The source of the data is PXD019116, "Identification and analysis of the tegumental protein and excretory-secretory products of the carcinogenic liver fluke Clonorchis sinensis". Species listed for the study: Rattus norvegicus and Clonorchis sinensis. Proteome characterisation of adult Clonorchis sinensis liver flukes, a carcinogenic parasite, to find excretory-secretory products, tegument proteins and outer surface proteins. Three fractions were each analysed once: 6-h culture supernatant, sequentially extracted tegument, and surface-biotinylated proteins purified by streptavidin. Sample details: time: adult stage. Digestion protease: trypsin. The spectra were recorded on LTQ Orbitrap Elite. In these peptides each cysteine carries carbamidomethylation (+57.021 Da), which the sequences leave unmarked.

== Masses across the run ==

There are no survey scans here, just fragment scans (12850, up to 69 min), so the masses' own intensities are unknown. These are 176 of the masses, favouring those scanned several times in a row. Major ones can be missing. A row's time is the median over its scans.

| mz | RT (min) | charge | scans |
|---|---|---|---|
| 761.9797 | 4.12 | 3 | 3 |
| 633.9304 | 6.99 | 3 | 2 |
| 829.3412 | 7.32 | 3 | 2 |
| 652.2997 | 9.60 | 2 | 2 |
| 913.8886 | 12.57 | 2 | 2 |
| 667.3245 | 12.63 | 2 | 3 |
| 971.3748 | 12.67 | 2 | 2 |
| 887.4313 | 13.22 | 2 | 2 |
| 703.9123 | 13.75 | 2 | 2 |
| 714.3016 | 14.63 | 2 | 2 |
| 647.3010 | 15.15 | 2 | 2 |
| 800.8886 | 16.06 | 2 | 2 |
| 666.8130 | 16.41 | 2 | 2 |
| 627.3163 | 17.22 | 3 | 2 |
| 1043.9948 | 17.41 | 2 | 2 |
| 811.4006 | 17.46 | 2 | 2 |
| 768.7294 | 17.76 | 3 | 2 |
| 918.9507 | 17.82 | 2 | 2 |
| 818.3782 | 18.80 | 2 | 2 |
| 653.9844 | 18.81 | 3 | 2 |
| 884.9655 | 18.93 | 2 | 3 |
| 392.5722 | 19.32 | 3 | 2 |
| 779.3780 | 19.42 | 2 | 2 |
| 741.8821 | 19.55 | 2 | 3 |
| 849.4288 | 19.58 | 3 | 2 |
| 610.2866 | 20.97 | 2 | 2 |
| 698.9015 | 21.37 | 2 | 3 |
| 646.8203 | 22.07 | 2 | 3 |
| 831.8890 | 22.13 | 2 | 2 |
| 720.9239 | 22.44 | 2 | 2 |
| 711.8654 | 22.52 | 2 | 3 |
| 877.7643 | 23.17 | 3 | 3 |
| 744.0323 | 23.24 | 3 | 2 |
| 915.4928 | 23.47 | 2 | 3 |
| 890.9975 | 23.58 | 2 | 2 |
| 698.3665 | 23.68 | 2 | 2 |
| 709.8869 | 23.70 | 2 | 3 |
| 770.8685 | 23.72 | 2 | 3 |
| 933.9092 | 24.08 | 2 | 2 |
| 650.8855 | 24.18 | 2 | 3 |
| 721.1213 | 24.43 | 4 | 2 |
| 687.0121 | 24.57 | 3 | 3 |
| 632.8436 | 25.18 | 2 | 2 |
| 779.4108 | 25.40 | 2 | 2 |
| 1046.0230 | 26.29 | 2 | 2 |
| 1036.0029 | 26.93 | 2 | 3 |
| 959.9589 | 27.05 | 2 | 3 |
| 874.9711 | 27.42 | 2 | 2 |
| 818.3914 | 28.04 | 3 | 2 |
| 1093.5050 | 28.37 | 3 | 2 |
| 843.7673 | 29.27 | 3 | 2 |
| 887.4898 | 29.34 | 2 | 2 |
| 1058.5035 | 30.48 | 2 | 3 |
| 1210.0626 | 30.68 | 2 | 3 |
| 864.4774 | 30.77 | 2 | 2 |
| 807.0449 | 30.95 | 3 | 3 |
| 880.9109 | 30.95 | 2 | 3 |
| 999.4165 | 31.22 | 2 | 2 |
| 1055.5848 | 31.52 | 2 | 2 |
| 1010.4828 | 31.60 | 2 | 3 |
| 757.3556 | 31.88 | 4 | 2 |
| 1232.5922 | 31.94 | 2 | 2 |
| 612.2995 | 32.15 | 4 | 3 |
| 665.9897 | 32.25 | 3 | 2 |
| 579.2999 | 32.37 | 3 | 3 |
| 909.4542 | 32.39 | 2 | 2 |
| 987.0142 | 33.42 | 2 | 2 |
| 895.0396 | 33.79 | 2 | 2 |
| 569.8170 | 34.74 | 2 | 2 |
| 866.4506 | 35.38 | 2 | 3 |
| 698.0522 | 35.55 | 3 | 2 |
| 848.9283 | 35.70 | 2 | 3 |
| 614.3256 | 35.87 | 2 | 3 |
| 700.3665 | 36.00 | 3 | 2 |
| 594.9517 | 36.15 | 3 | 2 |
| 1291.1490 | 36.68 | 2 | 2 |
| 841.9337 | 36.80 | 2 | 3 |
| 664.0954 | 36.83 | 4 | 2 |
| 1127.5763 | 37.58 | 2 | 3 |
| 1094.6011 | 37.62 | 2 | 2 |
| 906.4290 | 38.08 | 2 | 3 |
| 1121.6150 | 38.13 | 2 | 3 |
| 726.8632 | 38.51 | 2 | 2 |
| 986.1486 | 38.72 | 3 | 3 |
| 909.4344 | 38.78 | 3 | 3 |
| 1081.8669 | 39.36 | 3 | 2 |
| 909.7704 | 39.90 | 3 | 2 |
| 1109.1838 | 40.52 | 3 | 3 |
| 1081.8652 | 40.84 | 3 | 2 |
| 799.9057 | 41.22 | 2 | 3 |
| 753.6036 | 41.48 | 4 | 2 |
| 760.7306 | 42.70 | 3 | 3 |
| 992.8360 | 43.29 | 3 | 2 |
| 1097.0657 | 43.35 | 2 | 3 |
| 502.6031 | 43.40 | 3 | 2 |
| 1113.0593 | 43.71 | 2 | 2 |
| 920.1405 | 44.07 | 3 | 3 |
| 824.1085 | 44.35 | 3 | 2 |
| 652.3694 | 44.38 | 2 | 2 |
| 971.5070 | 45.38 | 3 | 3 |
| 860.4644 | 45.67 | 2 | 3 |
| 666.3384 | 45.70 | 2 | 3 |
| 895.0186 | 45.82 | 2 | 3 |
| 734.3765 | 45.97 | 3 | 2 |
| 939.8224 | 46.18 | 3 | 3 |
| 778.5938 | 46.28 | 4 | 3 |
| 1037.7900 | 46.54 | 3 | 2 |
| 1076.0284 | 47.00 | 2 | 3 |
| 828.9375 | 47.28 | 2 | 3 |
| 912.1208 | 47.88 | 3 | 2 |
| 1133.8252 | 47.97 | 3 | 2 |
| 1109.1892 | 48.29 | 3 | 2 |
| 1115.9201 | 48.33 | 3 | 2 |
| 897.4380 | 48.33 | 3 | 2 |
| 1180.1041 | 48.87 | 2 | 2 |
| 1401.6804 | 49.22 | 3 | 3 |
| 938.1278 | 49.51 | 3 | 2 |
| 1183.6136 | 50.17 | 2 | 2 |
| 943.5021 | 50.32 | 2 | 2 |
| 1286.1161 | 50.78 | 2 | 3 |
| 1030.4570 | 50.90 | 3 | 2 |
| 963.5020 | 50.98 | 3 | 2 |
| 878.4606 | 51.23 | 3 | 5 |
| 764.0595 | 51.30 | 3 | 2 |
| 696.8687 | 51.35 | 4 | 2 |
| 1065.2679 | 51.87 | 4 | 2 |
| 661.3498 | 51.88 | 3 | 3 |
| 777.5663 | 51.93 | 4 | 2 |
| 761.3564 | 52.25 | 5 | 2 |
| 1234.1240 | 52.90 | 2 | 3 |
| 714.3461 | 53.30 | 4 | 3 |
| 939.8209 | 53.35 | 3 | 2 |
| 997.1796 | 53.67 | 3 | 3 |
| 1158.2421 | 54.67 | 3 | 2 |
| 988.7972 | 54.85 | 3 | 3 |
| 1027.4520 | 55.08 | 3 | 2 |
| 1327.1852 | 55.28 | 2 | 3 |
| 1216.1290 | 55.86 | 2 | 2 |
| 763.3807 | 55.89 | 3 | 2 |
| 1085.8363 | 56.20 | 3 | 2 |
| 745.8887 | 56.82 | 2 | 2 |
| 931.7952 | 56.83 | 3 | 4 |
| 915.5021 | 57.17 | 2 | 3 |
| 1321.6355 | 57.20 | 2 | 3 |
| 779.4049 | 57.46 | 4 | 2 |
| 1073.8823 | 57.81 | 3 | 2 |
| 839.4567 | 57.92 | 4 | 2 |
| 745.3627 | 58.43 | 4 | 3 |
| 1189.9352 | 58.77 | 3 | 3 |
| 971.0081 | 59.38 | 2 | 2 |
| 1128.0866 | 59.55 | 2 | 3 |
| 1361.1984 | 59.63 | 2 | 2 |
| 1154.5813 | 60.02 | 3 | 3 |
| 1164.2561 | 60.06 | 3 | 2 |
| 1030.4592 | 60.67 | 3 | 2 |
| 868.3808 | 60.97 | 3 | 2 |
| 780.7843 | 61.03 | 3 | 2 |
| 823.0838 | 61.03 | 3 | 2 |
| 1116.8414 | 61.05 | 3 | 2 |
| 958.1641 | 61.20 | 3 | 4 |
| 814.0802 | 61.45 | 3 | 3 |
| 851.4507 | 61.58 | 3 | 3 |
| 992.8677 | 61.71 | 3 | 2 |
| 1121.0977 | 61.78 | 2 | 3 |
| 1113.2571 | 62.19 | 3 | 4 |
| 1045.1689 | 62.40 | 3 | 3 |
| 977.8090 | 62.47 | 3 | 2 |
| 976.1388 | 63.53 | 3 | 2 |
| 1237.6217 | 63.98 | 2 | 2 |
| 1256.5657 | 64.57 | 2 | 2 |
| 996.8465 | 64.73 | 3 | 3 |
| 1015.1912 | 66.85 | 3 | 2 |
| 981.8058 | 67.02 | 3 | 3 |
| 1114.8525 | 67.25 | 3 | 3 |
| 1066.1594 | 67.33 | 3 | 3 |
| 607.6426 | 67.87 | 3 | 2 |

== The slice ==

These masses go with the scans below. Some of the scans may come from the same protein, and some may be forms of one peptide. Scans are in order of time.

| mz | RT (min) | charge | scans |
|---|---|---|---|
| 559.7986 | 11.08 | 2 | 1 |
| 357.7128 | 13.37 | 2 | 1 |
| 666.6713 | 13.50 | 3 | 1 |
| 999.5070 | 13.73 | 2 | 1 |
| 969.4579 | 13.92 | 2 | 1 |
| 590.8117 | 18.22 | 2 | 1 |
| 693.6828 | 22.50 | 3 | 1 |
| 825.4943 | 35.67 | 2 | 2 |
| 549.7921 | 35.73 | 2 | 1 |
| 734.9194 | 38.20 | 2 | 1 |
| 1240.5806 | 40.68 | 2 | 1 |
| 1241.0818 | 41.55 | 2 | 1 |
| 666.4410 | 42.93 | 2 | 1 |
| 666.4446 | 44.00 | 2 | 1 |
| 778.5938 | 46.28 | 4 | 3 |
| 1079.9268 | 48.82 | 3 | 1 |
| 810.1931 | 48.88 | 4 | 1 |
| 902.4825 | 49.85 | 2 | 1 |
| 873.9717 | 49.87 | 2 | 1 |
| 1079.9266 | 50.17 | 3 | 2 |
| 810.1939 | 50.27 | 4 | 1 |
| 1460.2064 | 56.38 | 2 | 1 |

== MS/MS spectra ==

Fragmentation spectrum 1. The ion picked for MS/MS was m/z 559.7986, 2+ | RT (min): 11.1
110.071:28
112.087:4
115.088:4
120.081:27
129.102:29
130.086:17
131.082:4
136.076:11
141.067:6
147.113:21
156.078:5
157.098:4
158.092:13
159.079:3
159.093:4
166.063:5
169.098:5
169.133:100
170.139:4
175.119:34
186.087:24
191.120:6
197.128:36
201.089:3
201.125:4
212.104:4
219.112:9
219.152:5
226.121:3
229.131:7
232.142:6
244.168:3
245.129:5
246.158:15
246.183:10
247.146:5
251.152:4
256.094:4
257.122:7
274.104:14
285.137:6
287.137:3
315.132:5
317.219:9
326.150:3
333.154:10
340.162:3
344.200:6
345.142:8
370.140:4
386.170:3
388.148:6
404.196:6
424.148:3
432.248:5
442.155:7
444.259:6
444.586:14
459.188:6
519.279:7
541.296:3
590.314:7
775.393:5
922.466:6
Peak labels: y1 +K 147.113, y2 +V 246.183, y3 +A 317.219, y4 +D 432.248, y5 +S 519.279, y6 +A 590.314, y8 +AN 775.393, y9 +F 922.466, b2 +PV 197.128, b3 +F 344.200, y1-H2O 129.102, y1-NH3 130.086, a2 169.133, int(ASD-H2O) 256.094, int(ASD) 274.104, int(FAN) 333.154, int(ASDA) 345.142, int(NASD) 388.148, int(FANA) 404.196, immonium F 120.081, a2 M+1 170.139
Candidate: PVFANASDAVK
How sure: secure
From: Succinyl-CoA:3-ketoacid-coenzyme A transferase (CSKR_114083, A0A8T1MA11)

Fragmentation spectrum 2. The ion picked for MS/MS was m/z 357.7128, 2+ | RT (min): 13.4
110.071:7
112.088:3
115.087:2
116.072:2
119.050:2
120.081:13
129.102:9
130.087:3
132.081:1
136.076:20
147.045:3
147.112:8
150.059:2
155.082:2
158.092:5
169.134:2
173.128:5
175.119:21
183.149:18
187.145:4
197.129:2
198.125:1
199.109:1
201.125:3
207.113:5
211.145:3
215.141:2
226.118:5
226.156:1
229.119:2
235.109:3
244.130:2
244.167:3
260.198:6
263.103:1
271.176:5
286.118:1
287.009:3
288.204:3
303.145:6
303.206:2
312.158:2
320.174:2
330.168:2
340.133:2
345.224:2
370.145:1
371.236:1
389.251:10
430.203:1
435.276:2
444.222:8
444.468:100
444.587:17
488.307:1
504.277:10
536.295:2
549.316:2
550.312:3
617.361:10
Peak labels: nothing assigned
Candidate: unknown

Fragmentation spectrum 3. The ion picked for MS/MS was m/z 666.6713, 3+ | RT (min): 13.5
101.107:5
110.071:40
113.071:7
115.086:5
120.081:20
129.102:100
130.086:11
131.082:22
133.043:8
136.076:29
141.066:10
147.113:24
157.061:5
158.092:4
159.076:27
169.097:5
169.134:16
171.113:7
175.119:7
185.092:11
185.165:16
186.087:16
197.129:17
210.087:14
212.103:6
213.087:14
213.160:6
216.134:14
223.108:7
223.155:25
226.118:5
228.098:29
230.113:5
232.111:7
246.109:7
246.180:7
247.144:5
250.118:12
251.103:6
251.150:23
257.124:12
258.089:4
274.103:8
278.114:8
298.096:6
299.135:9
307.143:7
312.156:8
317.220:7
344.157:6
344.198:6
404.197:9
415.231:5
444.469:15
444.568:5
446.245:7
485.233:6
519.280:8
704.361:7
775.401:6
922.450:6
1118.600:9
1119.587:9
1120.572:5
Compared with scan 1, this peptide measures about 879.41 Da heavier. Shared peaks include scan 1's y1, y2, y3, y5, y8 and y9.
Peak labels: y1 +K 147.113, y2 +V 246.180, y3 +A 317.220, y5 +SD 519.280, y7 +NA 704.361, y8 +A 775.401, y9 +F 922.450, y11 +PV 1118.600, b2 +AS 159.076, b3 +S 246.109, y1-H2O 129.102, y1-NH3 130.086, b2-H2O 141.066, b3-H2O 228.098, b4-H2O 299.135, a2 131.082, int(SAA-H2O) 212.103, int(SAA) 230.113, int(AAN) 257.124, int(ASD) 274.103, int(SAAN) 344.157, int(PVF) 344.198, int(FANA) 404.197, immonium K 101.107, immonium F 120.081, immonium Y 136.076
Candidate: ASSAANYSKPVFANASDAVK
How sure: secure
From: Succinyl-CoA:3-ketoacid-coenzyme A transferase (CSKR_114083, A0A8T1MA11)

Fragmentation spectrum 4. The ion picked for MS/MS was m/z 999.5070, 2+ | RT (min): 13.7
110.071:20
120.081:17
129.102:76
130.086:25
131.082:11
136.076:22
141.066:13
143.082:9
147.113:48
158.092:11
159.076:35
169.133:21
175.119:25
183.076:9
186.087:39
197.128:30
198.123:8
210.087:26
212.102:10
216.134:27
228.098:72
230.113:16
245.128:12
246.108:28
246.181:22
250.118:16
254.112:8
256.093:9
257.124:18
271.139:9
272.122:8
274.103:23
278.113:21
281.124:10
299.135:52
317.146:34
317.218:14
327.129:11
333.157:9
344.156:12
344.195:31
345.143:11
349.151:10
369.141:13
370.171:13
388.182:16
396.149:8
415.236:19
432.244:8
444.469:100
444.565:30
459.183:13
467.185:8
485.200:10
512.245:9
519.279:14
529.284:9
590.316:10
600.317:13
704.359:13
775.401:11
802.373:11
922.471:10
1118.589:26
Same neutral mass as scan 3, at another charge and at about the same time. Shared peaks include scan 3's y1, y2, y3, y5, y7, y8, y9 and y11.
Peak labels: y1 +K 147.113, y2 +V 246.181, y3 +A 317.218, y4 +D 432.244, y5 +S 519.279, y6 +A 590.316, y7 +N 704.359, y8 +A 775.401, y9 +F 922.471, y11 +PV 1118.589, b2 +AS 159.076, b3 +S 246.108, b4 +A 317.146, b5 +A 388.182, y1-H2O 129.102, y1-NH3 130.086, b2-H2O 141.066, b3-H2O 228.098, b4-H2O 299.135, b5-H2O 370.171, b6-NH3 485.200, a2 131.082, int(AA) 143.082, int(AN-CO) 158.092, int(PV-CO) 169.133, int(AN) 186.087, int(PV) 197.128, int(SK-H2O) 198.123, int(SAA-H2O) 212.102, int(SK) 216.134, int(SAA) 230.113, int(NY-CO) 250.118, int(ASD-H2O) 256.093, int(AAN) 257.124, int(ASD) 274.103, int(NY) 278.113, int(FAN) 333.157, int(SAAN) 344.156, int(PVF) 344.195, int(ASDA) 345.143, int(ANY) 349.151, int(PVFA) 415.236, int(PVFANA) 600.317, immonium F 120.081, immonium Y 136.076
Candidate: ASSAANYSKPVFANASDAVK
How sure: secure
From: Succinyl-CoA:3-ketoacid-coenzyme A transferase (CSKR_114083, A0A8T1MA11)

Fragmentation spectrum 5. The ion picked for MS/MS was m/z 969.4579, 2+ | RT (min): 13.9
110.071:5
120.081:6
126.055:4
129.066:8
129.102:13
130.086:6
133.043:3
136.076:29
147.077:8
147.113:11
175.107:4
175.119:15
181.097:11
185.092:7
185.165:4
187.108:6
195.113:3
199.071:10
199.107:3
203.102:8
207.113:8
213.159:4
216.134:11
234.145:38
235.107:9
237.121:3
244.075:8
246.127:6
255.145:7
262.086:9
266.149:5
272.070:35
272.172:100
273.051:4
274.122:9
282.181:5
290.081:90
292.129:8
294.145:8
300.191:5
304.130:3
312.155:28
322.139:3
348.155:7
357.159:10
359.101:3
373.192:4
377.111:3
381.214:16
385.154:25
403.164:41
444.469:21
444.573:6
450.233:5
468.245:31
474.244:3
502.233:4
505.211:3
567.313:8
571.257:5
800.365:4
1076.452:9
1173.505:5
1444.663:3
Peak labels: y1 +R 175.119, y2 +P 272.172, y13 1444.663, b2 +TT 203.102, y2-NH3 255.145, b2-H2O 185.092, b3-H2O 348.155, a2 175.107, int(FSS-H2O) 304.130, int(FSS) 322.139, immonium F 120.081, immonium Y 136.076
Candidate: TTYQPPPTNETFSSDPR
How sure: probable
From: Succinyl-CoA:3-ketoacid-coenzyme A transferase (CSKR_114083, A0A8T1MA11)

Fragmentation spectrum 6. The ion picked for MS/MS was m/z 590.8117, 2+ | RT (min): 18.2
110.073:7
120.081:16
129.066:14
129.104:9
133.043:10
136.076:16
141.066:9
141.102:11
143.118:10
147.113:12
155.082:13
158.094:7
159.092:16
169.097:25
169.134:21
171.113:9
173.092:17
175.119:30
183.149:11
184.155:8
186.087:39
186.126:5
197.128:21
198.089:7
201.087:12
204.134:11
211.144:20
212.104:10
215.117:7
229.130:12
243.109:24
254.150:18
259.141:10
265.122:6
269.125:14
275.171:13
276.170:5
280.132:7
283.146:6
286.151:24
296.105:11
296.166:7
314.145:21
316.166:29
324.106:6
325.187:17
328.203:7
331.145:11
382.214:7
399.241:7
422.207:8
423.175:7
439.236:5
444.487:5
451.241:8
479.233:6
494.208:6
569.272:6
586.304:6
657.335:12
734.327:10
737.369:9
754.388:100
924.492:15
Peak labels: y1 +R 175.119, y2 +T 276.170, y4 +FY 586.304, y5 +A 657.335, y6 +P 754.388, y8 +GI 924.492, b2 +AG 129.066, b3 +G 186.087, b5 +AG 314.145, y2-NH3 259.141, y3-NH3 422.207, y4-NH3 569.272, y6-NH3 737.369, a3 158.094, a5 286.151, int(GGAG) 243.109, int(PAF) 316.166, int(PAFY) 479.233, immonium F 120.081, immonium Y 136.076
Candidate: AGGAGIPAFYTR
How sure: secure
From: Succinyl-CoA:3-ketoacid-coenzyme A transferase (CSKR_114083, A0A8T1MA11)

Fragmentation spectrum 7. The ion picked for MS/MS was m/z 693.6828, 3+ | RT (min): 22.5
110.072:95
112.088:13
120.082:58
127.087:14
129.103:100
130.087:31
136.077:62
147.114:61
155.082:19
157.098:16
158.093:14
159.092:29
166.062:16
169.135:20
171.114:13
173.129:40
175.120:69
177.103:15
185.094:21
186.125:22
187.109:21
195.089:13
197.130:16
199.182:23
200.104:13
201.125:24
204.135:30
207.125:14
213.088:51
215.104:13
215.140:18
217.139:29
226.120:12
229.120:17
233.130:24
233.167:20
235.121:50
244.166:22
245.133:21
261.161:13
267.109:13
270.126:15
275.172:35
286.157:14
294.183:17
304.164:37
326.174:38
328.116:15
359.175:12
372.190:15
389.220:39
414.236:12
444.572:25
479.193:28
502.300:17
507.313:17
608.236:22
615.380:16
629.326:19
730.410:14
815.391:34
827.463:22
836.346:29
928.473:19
Peak labels: y1 +K 147.114, y2 +G 204.135, y3 +A 275.172, y4 +N 389.220, y5 +I 502.300, y6 +L 615.380, y7 +D 730.410, y8 +P 827.463, y8^2 414.236, b2 +VG 157.098, y1-NH3 130.087, y2-H2O 186.125, y2-NH3 187.109, y4-NH3 372.190, a2 129.103, int(LDP) 326.174, int(DPD) 328.116, int(PHED) 479.193, int(PHEDE) 608.236, immonium H 110.072, immonium Y 136.077
Candidate: VGPYPHEDELDPDLINAGK
How sure: secure
From: Succinyl-CoA:3-ketoacid-coenzyme A transferase (CSKR_114083, A0A8T1MA11)

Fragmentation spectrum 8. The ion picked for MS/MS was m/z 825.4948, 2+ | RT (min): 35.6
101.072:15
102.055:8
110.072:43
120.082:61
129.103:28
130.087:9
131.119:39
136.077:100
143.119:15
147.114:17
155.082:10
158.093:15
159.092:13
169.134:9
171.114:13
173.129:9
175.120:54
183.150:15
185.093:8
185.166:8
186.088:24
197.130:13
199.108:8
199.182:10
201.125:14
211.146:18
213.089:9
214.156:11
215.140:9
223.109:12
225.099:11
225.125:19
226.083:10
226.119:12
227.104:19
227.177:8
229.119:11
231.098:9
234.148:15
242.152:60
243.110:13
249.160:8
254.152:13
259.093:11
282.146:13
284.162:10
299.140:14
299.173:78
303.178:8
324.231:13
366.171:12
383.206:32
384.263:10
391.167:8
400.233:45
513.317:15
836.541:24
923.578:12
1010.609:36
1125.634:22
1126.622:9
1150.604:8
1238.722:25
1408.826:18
Peak labels: y1 +R 175.120, y2 +Q 303.178, y3 +P 400.233, y4 +L 513.317, y7 +PLL 836.541, y8 +S 923.578, y9 +S 1010.609, y10 +D 1125.634, y11 +L 1238.722, y13 +GI 1408.826, b2 +LQ 242.152, b3 +G 299.173, y1-NH3 158.093, y3-NH3 383.206, b2-NH3 225.125, b3-NH3 282.146, a2 214.156, int(PLL) 324.231, immonium Q 101.072
Candidate: LQGILDSSPLLLPQR
How sure: secure
From: NAD(P) transhydrogenase, mitochondrial (CLF_110575, G7YKV2)

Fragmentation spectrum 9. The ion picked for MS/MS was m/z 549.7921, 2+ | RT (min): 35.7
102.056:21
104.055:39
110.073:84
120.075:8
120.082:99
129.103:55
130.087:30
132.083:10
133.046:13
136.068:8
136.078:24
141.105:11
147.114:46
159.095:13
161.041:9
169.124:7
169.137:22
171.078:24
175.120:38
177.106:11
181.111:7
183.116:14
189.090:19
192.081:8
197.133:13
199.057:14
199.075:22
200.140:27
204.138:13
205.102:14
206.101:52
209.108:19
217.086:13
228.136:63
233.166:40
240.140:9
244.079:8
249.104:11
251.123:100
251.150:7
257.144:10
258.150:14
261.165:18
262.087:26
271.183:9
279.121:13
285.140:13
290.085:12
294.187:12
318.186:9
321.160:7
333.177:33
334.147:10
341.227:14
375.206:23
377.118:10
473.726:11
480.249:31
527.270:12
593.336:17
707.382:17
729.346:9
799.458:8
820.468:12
Peak labels: y1 +K 147.114, y3 +GE 333.177, y4 +F 480.249, y5 +L 593.336, y6 +N 707.382, y7 +I 820.468, b2 +MF 279.121, y1-H2O 129.103, y1-NH3 130.087, y2-H2O 258.150, a2 251.123, int(LFG) 318.186, int(FIN) 375.206, immonium E 102.056, immonium M 104.055, immonium F 120.082
Candidate: MFINLFGEK
How sure: secure
From: RuvB-like helicase (CLF_105489, G7YDL0)

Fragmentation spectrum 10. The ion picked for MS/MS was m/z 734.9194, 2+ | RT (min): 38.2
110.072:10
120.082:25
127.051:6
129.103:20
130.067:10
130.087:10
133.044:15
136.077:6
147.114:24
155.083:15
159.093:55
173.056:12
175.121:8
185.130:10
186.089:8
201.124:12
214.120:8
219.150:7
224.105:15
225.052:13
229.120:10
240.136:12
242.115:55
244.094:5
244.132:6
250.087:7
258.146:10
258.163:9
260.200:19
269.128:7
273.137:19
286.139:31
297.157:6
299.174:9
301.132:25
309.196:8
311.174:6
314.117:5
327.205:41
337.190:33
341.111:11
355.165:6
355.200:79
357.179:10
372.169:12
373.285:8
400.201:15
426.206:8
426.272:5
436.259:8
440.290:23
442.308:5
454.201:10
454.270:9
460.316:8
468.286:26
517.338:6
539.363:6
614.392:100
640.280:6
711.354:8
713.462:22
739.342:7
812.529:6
Peak labels: y1 +K 147.114, y2 +I 260.200, y3 +L 373.285, y4 +S 460.316, y5 +G 517.338, y6 +P 614.392, y7 +V 713.462, y8 +V 812.529, b2 +GD 173.056, b3 +L 286.139, b4 +A 357.179, y1-H2O 129.103, y1-NH3 130.087, y4-H2O 442.308, b5-NH3 454.201, b6-NH3 640.280, b7-NH3 739.342, a3 258.146, int(PGS-H2O) 224.105, int(PGS) 242.115, int(LAN) 299.174, int(PGSL) 355.200, int(ANW) 372.169, int(NWV) 400.201, int(PGSLI) 468.286, immonium W 159.093
Candidate: GDLANWVVPGSLIK
How sure: secure
From: Succinyl-CoA:3-ketoacid-coenzyme A transferase (CSKR_114083, A0A8T1MA11)

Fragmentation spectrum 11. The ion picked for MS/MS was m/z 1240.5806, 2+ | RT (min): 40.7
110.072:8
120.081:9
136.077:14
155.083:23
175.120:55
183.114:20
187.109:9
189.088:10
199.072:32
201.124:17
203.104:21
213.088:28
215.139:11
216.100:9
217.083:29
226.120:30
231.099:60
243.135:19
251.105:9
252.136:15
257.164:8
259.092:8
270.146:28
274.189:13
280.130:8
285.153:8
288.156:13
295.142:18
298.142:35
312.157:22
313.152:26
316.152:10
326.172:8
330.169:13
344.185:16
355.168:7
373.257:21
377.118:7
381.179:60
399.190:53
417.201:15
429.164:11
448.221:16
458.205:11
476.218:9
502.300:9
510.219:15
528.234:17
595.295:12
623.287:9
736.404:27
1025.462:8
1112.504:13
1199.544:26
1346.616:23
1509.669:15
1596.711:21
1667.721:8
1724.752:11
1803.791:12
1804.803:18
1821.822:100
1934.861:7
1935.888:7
Peak labels: y1 +R 175.120, y2 +V 274.189, y3 +V 373.257, y4 +E 502.300, y6 +SF 736.404, y8 +CE 1025.462, y9 +S 1112.504, y10 +S 1199.544, y11 +F 1346.616, y12 +Y 1509.669, y13 +S 1596.711, y14 +A 1667.721, y15 +G 1724.752, y16 +P 1821.822, b2 +ES 217.083, b3 +V 316.152, b4 +T 417.201, y2-NH3 257.164, y16-H2O 1803.791, y16-NH3 1804.803, b2-H2O 199.072, b3-H2O 298.142, b4-H2O 399.190, b5-H2O 528.234, a2 189.088, a3 288.156, int(PG) 155.083, int(VT-H2O) 183.114, int(SV) 187.109, int(VT) 201.124, int(TE-CO) 203.104, int(TE-H2O) 213.088, int(EL-CO) 215.139, int(GAS) 216.100, int(PGA) 226.120, int(TE) 231.099, int(EL) 243.135, int(SY) 251.105, int(VTE-H2O) 312.157, int(PGAS) 313.152, int(TEL-H2O) 326.172, int(VTE) 330.169, int(TEL) 344.185, int(PGASY) 476.218, int(PGASYF) 623.287, immonium F 120.081, immonium Y 136.077
Candidate: ESVTELPGASYFSSCESFEVVR
How sure: secure
From: Succinyl-CoA:3-ketoacid-coenzyme A transferase (CSKR_114083, A0A8T1MA11)

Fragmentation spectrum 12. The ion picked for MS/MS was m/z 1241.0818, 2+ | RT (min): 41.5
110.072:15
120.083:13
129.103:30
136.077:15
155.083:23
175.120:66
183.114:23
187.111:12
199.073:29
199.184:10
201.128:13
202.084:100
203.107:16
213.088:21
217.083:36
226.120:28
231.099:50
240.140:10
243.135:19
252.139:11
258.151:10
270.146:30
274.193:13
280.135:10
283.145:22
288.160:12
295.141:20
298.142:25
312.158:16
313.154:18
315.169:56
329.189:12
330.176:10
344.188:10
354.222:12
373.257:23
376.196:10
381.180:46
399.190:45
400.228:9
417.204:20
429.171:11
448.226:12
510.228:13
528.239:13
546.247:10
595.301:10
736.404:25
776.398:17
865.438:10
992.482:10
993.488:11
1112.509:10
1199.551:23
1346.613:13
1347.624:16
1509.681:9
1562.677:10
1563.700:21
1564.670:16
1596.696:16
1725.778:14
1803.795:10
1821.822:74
Peak labels: y1 +R 175.120, y2 +V 274.193, y3 +V 373.257, y6 +SFE 736.404, y7 +E 865.438, y9 +SC 1112.509, y10 +S 1199.551, y11 +F 1346.613, y12 +Y 1509.681, y13 +S 1596.696, y16 +PGA 1821.822, b2 +ES 217.083, b4 +VT 417.204, b5 +E 546.247, y16-H2O 1803.795, b2-H2O 199.073, b3-H2O 298.142, b4-H2O 399.190, b5-H2O 528.239, a3 288.160, int(PGA) 226.120, int(PGAS) 313.154, immonium F 120.083, immonium Y 136.077, y11 M+1 1347.624
Candidate: ESVTELPGASYFSSCESFEVVR picked at isotope +1
How sure: secure
From: Succinyl-CoA:3-ketoacid-coenzyme A transferase (CSKR_114083, A0A8T1MA11)

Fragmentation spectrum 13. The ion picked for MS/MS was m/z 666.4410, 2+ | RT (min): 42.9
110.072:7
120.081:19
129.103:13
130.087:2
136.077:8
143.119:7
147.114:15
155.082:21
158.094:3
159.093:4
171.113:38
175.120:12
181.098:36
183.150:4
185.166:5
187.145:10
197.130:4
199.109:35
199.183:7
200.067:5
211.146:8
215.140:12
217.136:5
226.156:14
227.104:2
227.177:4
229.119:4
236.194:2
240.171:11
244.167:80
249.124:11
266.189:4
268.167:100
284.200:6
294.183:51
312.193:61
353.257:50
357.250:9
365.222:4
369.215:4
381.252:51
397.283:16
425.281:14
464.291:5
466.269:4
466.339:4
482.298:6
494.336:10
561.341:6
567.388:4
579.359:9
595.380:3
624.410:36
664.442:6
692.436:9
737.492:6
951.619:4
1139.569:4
Peak labels: y1 +K 147.114, y2 +P 244.167, y3 +I 357.250, y6 +PGL 624.410, y7 +I 737.492, y9 +TL 951.619, b2 +IG 171.113, b3 +I 284.200, b4 +P 381.252, b5 +T 482.298, b6 +L 595.380, y1-H2O 129.103, y1-NH3 130.087, y2-H2O 226.156, b3-H2O 266.189, b5-H2O 464.291, a2 143.119, a4 353.257, a6 567.388, int(GIP) 268.167, int(IPT-H2O) 294.183, int(IPT) 312.193, int(GIPT) 369.215
Candidate: IGIPTLIPGLIPK
How sure: secure
From: Succinyl-CoA:3-ketoacid-coenzyme A transferase (CSKR_114083, A0A8T1MA11)

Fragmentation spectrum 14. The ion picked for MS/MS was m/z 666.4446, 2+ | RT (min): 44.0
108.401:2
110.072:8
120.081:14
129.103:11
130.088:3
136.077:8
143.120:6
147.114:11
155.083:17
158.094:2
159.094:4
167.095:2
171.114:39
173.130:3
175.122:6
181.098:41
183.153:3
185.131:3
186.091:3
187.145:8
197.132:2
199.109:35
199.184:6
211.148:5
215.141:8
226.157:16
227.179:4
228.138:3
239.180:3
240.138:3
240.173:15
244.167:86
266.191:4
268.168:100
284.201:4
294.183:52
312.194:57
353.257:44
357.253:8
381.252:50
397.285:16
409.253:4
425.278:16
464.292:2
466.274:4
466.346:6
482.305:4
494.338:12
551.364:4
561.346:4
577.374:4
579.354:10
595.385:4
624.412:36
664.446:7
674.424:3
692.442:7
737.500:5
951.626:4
The same precursor as scan 13. Recurring here: scan 13's b5, b6, y1, y2, y3, y6, y7 and y9.
Peak labels: y1 +K 147.114, y2 +P 244.167, y3 +I 357.253, y6 +PGL 624.412, y7 +I 737.500, y9 +TL 951.626, b2 +IG 171.114, b3 +I 284.201, b4 +P 381.252, b5 +T 482.305, b6 +L 595.385, y1-H2O 129.103, y1-NH3 130.088, y2-H2O 226.157, b3-H2O 266.191, b5-H2O 464.292, b6-H2O 577.374, a2 143.120, a4 353.257, int(GIP) 268.168, int(IPT-H2O) 294.183, int(IPT) 312.194, int(IPTL) 425.278, int(PTLIPG) 579.354
Candidate: IGIPTLIPGLIPK
How sure: secure
From: Succinyl-CoA:3-ketoacid-coenzyme A transferase (CSKR_114083, A0A8T1MA11)

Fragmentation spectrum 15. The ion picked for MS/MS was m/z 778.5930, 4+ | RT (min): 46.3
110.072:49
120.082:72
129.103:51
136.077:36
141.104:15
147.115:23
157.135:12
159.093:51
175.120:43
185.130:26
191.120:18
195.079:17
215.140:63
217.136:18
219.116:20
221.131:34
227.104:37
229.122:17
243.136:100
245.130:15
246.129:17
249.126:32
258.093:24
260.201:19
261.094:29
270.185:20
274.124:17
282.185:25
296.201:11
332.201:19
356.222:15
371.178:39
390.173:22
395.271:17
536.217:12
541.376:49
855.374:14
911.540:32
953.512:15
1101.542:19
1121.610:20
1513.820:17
Peak labels: nothing assigned
Candidate: unknown

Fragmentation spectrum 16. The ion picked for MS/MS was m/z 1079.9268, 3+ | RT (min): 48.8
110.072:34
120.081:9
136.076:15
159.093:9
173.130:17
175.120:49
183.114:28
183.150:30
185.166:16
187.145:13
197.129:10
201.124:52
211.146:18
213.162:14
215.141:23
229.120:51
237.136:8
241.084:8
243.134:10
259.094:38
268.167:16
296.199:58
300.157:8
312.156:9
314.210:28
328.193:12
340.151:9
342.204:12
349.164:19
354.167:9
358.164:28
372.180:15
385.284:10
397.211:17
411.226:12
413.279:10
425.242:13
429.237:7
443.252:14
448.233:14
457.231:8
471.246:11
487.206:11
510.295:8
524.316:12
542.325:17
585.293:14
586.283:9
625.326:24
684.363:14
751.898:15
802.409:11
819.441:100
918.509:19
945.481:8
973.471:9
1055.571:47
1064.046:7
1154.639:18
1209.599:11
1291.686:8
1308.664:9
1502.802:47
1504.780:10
Peak labels: y1 +R 175.120, y7 819.441, y8 +V 918.509, y9 +H 1055.571, y10 +V 1154.639, y13 +PNH 1502.802, y13^2 751.898, b2 +VT 201.124, b3 +I 314.210, b4 +V 413.279, b5 +E 542.325, y7-NH3 802.409, b2-H2O 183.114, b3-H2O 296.199, b5-H2O 524.316, a2 173.130, a4 385.284, int(PI-CO) 183.150, int(IV-CO) 185.166, int(TI-CO) 187.145, int(VP) 197.129, int(PI) 211.146, int(IV) 213.162, int(TI) 215.141, int(VE) 229.120, int(HV) 237.136, int(EE-H2O) 241.084, int(EL) 243.134, int(EE) 259.094, int(PIG) 268.167, int(IGE) 300.157, int(EVE-H2O) 340.151, int(IVE) 342.204, int(PNH) 349.164, int(EEL-H2O) 354.167, int(EVE) 358.164, int(EEL) 372.180, int(PIGE) 397.211, int(TIVE) 443.252, int(PNHV) 448.233, int(VEVE) 457.231, int(VEEL) 471.246, int(EVEE) 487.206, int(PIGEL) 510.295, int(PNHVH) 585.293, int(PIGELD) 625.326, int(PNHVHV) 684.363, immonium H 110.072, immonium Y 136.076
Candidate: VTIVEVEELVPIGELDPNHVHVPGIYVDR
How sure: probable
From: Succinyl-CoA:3-ketoacid-coenzyme A transferase (CSKR_114083, A0A8T1MA11)

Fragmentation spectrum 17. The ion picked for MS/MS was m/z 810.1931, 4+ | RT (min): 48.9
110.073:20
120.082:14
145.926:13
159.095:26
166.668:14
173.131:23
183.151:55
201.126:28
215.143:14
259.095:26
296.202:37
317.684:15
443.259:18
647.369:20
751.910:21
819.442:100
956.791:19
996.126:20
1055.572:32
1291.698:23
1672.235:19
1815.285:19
Same neutral mass as scan 16, at another charge and at about the same time. The peaks in common include scan 16's b2, y7, y9 and y13^2.
Peak labels: y7 819.442, y9 +HV 1055.572, y11 +HV 1291.698, y13^2 +PN 751.910, b2 +VT 201.126, b3-H2O 296.202, a2 173.131, int(TI) 215.143, int(EE) 259.095, immonium H 110.073
Candidate: VTIVEVEELVPIGELDPNHVHVPGIYVDR
How sure: uncertain
From: Succinyl-CoA:3-ketoacid-coenzyme A transferase (CSKR_114083, A0A8T1MA11), if the peptide is right

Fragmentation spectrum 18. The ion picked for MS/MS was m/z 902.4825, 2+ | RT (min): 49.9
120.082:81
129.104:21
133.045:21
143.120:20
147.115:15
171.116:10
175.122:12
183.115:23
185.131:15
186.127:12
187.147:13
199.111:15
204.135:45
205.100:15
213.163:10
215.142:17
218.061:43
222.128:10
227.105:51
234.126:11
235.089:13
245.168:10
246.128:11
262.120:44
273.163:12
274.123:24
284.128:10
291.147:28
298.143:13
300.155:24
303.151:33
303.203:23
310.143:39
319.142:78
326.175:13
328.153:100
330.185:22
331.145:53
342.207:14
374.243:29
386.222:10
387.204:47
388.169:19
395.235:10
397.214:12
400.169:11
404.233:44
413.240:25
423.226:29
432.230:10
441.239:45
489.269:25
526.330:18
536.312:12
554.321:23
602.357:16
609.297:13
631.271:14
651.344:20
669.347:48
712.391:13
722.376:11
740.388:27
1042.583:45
Peak labels: y1 +K 147.115, y2 +G 204.135, y3 +V 303.203, y4 +A 374.243, y5 +D 489.269, y6 +L 602.357, y10 1042.583, b3 +GGF 262.120, b4 +G 319.142, b5 +I 432.230, y1-H2O 129.104, y2-H2O 186.127, b7-H2O 631.271, a3 234.126, a4 291.147, a5 404.233, int(LDA) 300.155, int(PET-H2O) 310.143, int(PET) 328.153, int(GIC) 331.145, int(LLD) 342.207, int(GICG) 388.169, int(GIPE) 397.214, int(LLDA) 413.240, int(IPET) 441.239, int(PETLL) 554.321, int(PETLLD) 669.347, immonium F 120.082, immonium C(cam) 133.045
Candidate: GGFGICGIPETLLDAVGK
How sure: secure
From: Succinyl-CoA:3-ketoacid-coenzyme A transferase (CSKR_114083, A0A8T1MA11)

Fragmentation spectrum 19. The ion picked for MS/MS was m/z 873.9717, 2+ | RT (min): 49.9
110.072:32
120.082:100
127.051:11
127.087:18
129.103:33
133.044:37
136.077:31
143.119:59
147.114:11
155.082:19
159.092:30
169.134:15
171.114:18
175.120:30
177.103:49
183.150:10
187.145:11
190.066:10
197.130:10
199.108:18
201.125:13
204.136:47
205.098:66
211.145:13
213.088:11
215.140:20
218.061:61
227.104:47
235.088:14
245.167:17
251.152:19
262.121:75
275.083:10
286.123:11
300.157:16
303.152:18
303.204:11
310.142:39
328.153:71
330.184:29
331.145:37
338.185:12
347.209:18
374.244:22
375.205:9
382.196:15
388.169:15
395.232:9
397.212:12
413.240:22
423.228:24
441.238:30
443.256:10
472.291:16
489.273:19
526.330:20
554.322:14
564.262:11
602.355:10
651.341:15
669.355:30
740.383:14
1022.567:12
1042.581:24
Compared with scan 18, this peptide measures about 57.02 Da lighter. The peaks in common include that scan's y1, y2, y3, y4, y5, y6 and y10. Moved by the same mass: that scan's b3 to 205.098 (b2 here), b4 to 262.121 (b3 here), b5 to 375.205 (b4 here).
Peak labels: y1 +K 147.114, y2 +G 204.136, y3 +V 303.204, y4 +A 374.244, y5 +D 489.273, y6 +L 602.355, y10 1042.581, b2 +GF 205.098, b3 +G 262.121, b4 +I 375.205, y1-H2O 129.103, a2 177.103, a4 347.209, int(LDA) 300.157, int(PET-H2O) 310.142, int(PET) 328.153, int(GIC) 331.145, int(GICG) 388.169, int(GIPE) 397.212, int(LLDA) 413.240, int(IPET) 441.238, int(TLLD) 443.256, int(PETLL) 554.322, int(PETLLD) 669.355, immonium F 120.082, immonium C(cam) 133.044
Candidate: GFGICGIPETLLDAVGK
How sure: secure
From: Succinyl-CoA:3-ketoacid-coenzyme A transferase (CSKR_114083, A0A8T1MA11)

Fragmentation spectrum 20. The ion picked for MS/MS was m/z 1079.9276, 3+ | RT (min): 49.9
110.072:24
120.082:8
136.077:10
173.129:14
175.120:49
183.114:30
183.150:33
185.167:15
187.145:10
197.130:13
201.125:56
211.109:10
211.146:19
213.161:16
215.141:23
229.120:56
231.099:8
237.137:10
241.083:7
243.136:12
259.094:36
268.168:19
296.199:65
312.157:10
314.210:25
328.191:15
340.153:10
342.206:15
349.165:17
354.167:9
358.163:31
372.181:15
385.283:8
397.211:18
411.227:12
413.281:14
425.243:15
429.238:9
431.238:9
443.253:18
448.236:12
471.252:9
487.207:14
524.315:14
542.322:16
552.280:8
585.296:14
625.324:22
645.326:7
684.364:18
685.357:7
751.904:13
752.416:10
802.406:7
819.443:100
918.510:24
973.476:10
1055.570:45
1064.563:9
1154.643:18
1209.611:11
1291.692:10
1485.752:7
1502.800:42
Same precursor as scan 16. The peaks in common include scan 16's b5, y1, y7, y8, y9, y10, y13 and y13^2.
Peak labels: y1 +R 175.120, y4 +YVD 552.280, y7 +PGI 819.443, y8 +V 918.510, y9 +H 1055.570, y10 +V 1154.643, y11 +H 1291.692, y13 +PN 1502.800, y13^2 751.904, b2 +VT 201.125, b3 +I 314.210, b4 +V 413.281, b5 +E 542.322, b2-H2O 183.114, b3-H2O 296.199, b5-H2O 524.315, a2 173.129, a4 385.283, int(PI-CO) 183.150, int(IV-CO) 185.167, int(TI-CO) 187.145, int(VP) 197.130, int(VE-H2O) 211.109, int(PI) 211.146, int(IV) 213.161, int(TI) 215.141, int(VE) 229.120, int(EE-CO) 231.099, int(HV) 237.137, int(EE-H2O) 241.083, int(EL) 243.136, int(EE) 259.094, int(PIG) 268.168, int(VEV) 328.191, int(EVE-H2O) 340.153, int(IVE) 342.206, int(PNH) 349.165, int(EEL-H2O) 354.167, int(EVE) 358.163, int(EEL) 372.181, int(PIGE) 397.211, int(TIVE) 443.253, int(PNHV) 448.236, int(VEEL) 471.252, int(EVEE) 487.207, int(PNHVH) 585.296, int(PIGELD) 625.324, int(PGIYVD) 645.326, int(PNHVHV) 684.364, immonium H 110.072, immonium Y 136.077
Candidate: VTIVEVEELVPIGELDPNHVHVPGIYVDR
How sure: probable
From: Succinyl-CoA:3-ketoacid-coenzyme A transferase (CSKR_114083, A0A8T1MA11)

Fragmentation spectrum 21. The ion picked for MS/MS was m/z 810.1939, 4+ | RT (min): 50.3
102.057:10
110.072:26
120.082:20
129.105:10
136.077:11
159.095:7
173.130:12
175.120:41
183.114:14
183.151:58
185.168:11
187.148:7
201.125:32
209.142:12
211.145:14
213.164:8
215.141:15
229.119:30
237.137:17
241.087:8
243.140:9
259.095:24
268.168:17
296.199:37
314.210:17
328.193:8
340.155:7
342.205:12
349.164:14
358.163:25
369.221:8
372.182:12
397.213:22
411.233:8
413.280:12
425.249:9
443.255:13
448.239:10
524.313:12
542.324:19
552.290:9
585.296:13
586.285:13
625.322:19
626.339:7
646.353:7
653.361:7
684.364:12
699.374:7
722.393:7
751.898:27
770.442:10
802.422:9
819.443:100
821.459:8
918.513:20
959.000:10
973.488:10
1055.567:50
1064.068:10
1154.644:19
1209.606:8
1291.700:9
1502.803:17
The same neutral mass as scan 16, at another charge. The peaks in common include scan 16's b5, y1, y7, y8, y9, y10, y13 and y13^2.
Peak labels: y1 +R 175.120, y4 +YVD 552.290, y6 +GI 722.393, y7 +P 819.443, y8 +V 918.513, y9 +H 1055.567, y10 +V 1154.644, y11 +H 1291.700, y11^2 646.353, y13 +PN 1502.803, y13^2 751.898, y17^2 959.000, y19^2 +PI 1064.068, b2 +VT 201.125, b3 +I 314.210, b4 +V 413.280, b5 +E 542.324, b7 +VE 770.442, y7-NH3 802.422, b2-H2O 183.114, b3-H2O 296.199, b5-H2O 524.313, a2 173.130, int(PI-CO) 183.151, int(TI-CO) 187.148, int(HV-CO) 209.142, int(PI) 211.145, int(TI) 215.141, int(VE) 229.119, int(HV) 237.137, int(EE) 259.095, int(PIG) 268.168, int(EVE-H2O) 340.155, int(IVE) 342.205, int(PNH) 349.164, int(EVE) 358.163, int(EEL) 372.182, int(PIGE) 397.213, int(TIVE) 443.255, int(PNHVH) 585.296, int(PIGELD) 625.322, int(PNHVHV) 684.364, immonium E 102.057, immonium H 110.072, immonium Y 136.077
Candidate: VTIVEVEELVPIGELDPNHVHVPGIYVDR
How sure: secure
From: Succinyl-CoA:3-ketoacid-coenzyme A transferase (CSKR_114083, A0A8T1MA11)

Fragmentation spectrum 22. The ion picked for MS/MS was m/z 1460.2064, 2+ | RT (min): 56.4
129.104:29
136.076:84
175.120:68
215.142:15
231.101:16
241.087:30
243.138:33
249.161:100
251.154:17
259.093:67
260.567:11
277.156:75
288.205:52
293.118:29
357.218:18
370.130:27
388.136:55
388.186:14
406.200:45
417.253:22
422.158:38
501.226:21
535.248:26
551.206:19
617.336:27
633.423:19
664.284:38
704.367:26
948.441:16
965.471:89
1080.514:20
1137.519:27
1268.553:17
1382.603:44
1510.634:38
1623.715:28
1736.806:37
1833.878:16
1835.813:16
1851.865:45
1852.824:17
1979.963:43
Peak labels: y1 +R 175.120, y2 +I 288.205, y3 +E 417.253, y5 +AE 617.336, y6 +S 704.367, y8 +NF 965.471, y9 +D 1080.514, y10 +G 1137.519, y11 +M 1268.553, y12 +N 1382.603, y13 +Q 1510.634, y14 +L 1623.715, y15 +L 1736.806, y16 +D 1851.865, y17 +K 1979.963, b2 +YL 277.156, b3 +E 406.200, b4 +E 535.248, b5 +E 664.284, y8-NH3 948.441, y16-H2O 1833.878, b3-H2O 388.186, a2 249.161, int(EE-CO) 231.101, int(EE) 259.093, int(IKD) 357.218, int(EEE) 388.136, int(EEY) 422.158, int(LEEE) 501.226, int(EEEY) 551.206, immonium Y 136.076
Candidate: YLEEEYIKDLLQNMGDNFSAEEIR
How sure: secure
From: RuvB-like helicase (CLF_105489, G7YDL0)

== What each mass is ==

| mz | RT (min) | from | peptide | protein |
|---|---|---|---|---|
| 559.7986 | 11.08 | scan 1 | PVFANASDAVK | Succinyl-CoA:3-ketoacid-coenzyme A transferase (A0A8T1MA11) |
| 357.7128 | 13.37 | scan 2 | unassigned | - |
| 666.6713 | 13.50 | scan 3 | ASSAANYSKPVFANASDAVK | Succinyl-CoA:3-ketoacid-coenzyme A transferase (A0A8T1MA11) |
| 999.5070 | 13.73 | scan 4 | ASSAANYSKPVFANASDAVK | Succinyl-CoA:3-ketoacid-coenzyme A transferase (A0A8T1MA11) |
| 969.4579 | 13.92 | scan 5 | TTYQPPPTNETFSSDPR | Succinyl-CoA:3-ketoacid-coenzyme A transferase (A0A8T1MA11) |
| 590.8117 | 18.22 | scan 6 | AGGAGIPAFYTR | Succinyl-CoA:3-ketoacid-coenzyme A transferase (A0A8T1MA11) |
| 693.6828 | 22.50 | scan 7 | VGPYPHEDELDPDLINAGK | Succinyl-CoA:3-ketoacid-coenzyme A transferase (A0A8T1MA11) |
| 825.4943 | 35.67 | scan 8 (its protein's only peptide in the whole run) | LQGILDSSPLLLPQR | NAD(P) transhydrogenase, mitochondrial (G7YKV2) (rests on one peptide) |
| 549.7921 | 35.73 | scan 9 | MFINLFGEK | RuvB-like helicase (G7YDL0) |
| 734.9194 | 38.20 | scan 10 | GDLANWVVPGSLIK | Succinyl-CoA:3-ketoacid-coenzyme A transferase (A0A8T1MA11) |
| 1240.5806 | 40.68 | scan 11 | ESVTELPGASYFSSCESFEVVR | Succinyl-CoA:3-ketoacid-coenzyme A transferase (A0A8T1MA11) |
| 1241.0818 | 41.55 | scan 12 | ESVTELPGASYFSSCESFEVVR picked at isotope +1 | Succinyl-CoA:3-ketoacid-coenzyme A transferase (A0A8T1MA11) |
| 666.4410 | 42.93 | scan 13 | IGIPTLIPGLIPK | Succinyl-CoA:3-ketoacid-coenzyme A transferase (A0A8T1MA11) |
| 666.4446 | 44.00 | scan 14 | IGIPTLIPGLIPK | Succinyl-CoA:3-ketoacid-coenzyme A transferase (A0A8T1MA11) |
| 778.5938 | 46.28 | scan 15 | unassigned | - |
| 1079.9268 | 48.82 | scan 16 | VTIVEVEELVPIGELDPNHVHVPGIYVDR | Succinyl-CoA:3-ketoacid-coenzyme A transferase (A0A8T1MA11) |
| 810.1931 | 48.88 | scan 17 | VTIVEVEELVPIGELDPNHVHVPGIYVDR (uncertain) | Succinyl-CoA:3-ketoacid-coenzyme A transferase (A0A8T1MA11), if the peptide is right |
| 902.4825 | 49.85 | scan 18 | GGFGICGIPETLLDAVGK | Succinyl-CoA:3-ketoacid-coenzyme A transferase (A0A8T1MA11) |
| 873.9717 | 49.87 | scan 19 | GFGICGIPETLLDAVGK | Succinyl-CoA:3-ketoacid-coenzyme A transferase (A0A8T1MA11) |
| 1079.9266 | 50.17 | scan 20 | VTIVEVEELVPIGELDPNHVHVPGIYVDR | Succinyl-CoA:3-ketoacid-coenzyme A transferase (A0A8T1MA11) |
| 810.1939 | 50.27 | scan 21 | VTIVEVEELVPIGELDPNHVHVPGIYVDR | Succinyl-CoA:3-ketoacid-coenzyme A transferase (A0A8T1MA11) |
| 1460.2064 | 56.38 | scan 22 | YLEEEYIKDLLQNMGDNFSAEEIR | RuvB-like helicase (G7YDL0) |

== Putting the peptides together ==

- Scans 1, 3, 4, 5, 6, 7, 10, 11, 12, 13, 14, 16, 18, 19, 20 and 21: 11 peptides of Succinyl-CoA:3-ketoacid-coenzyme A transferase (CSKR_114083, A0A8T1MA11). These scans cover residues 25-44, 55-72, 140-151, 233-261, 276-292, 317-329, 344-384 and 402-415 of its 512 residues. Scan 17 may belong here too.
- Scans 9 and 22: 2 peptides of RuvB-like helicase (CLF_105489, G7YDL0). These scans cover residues 435-443 and 467-490 of its 520 residues.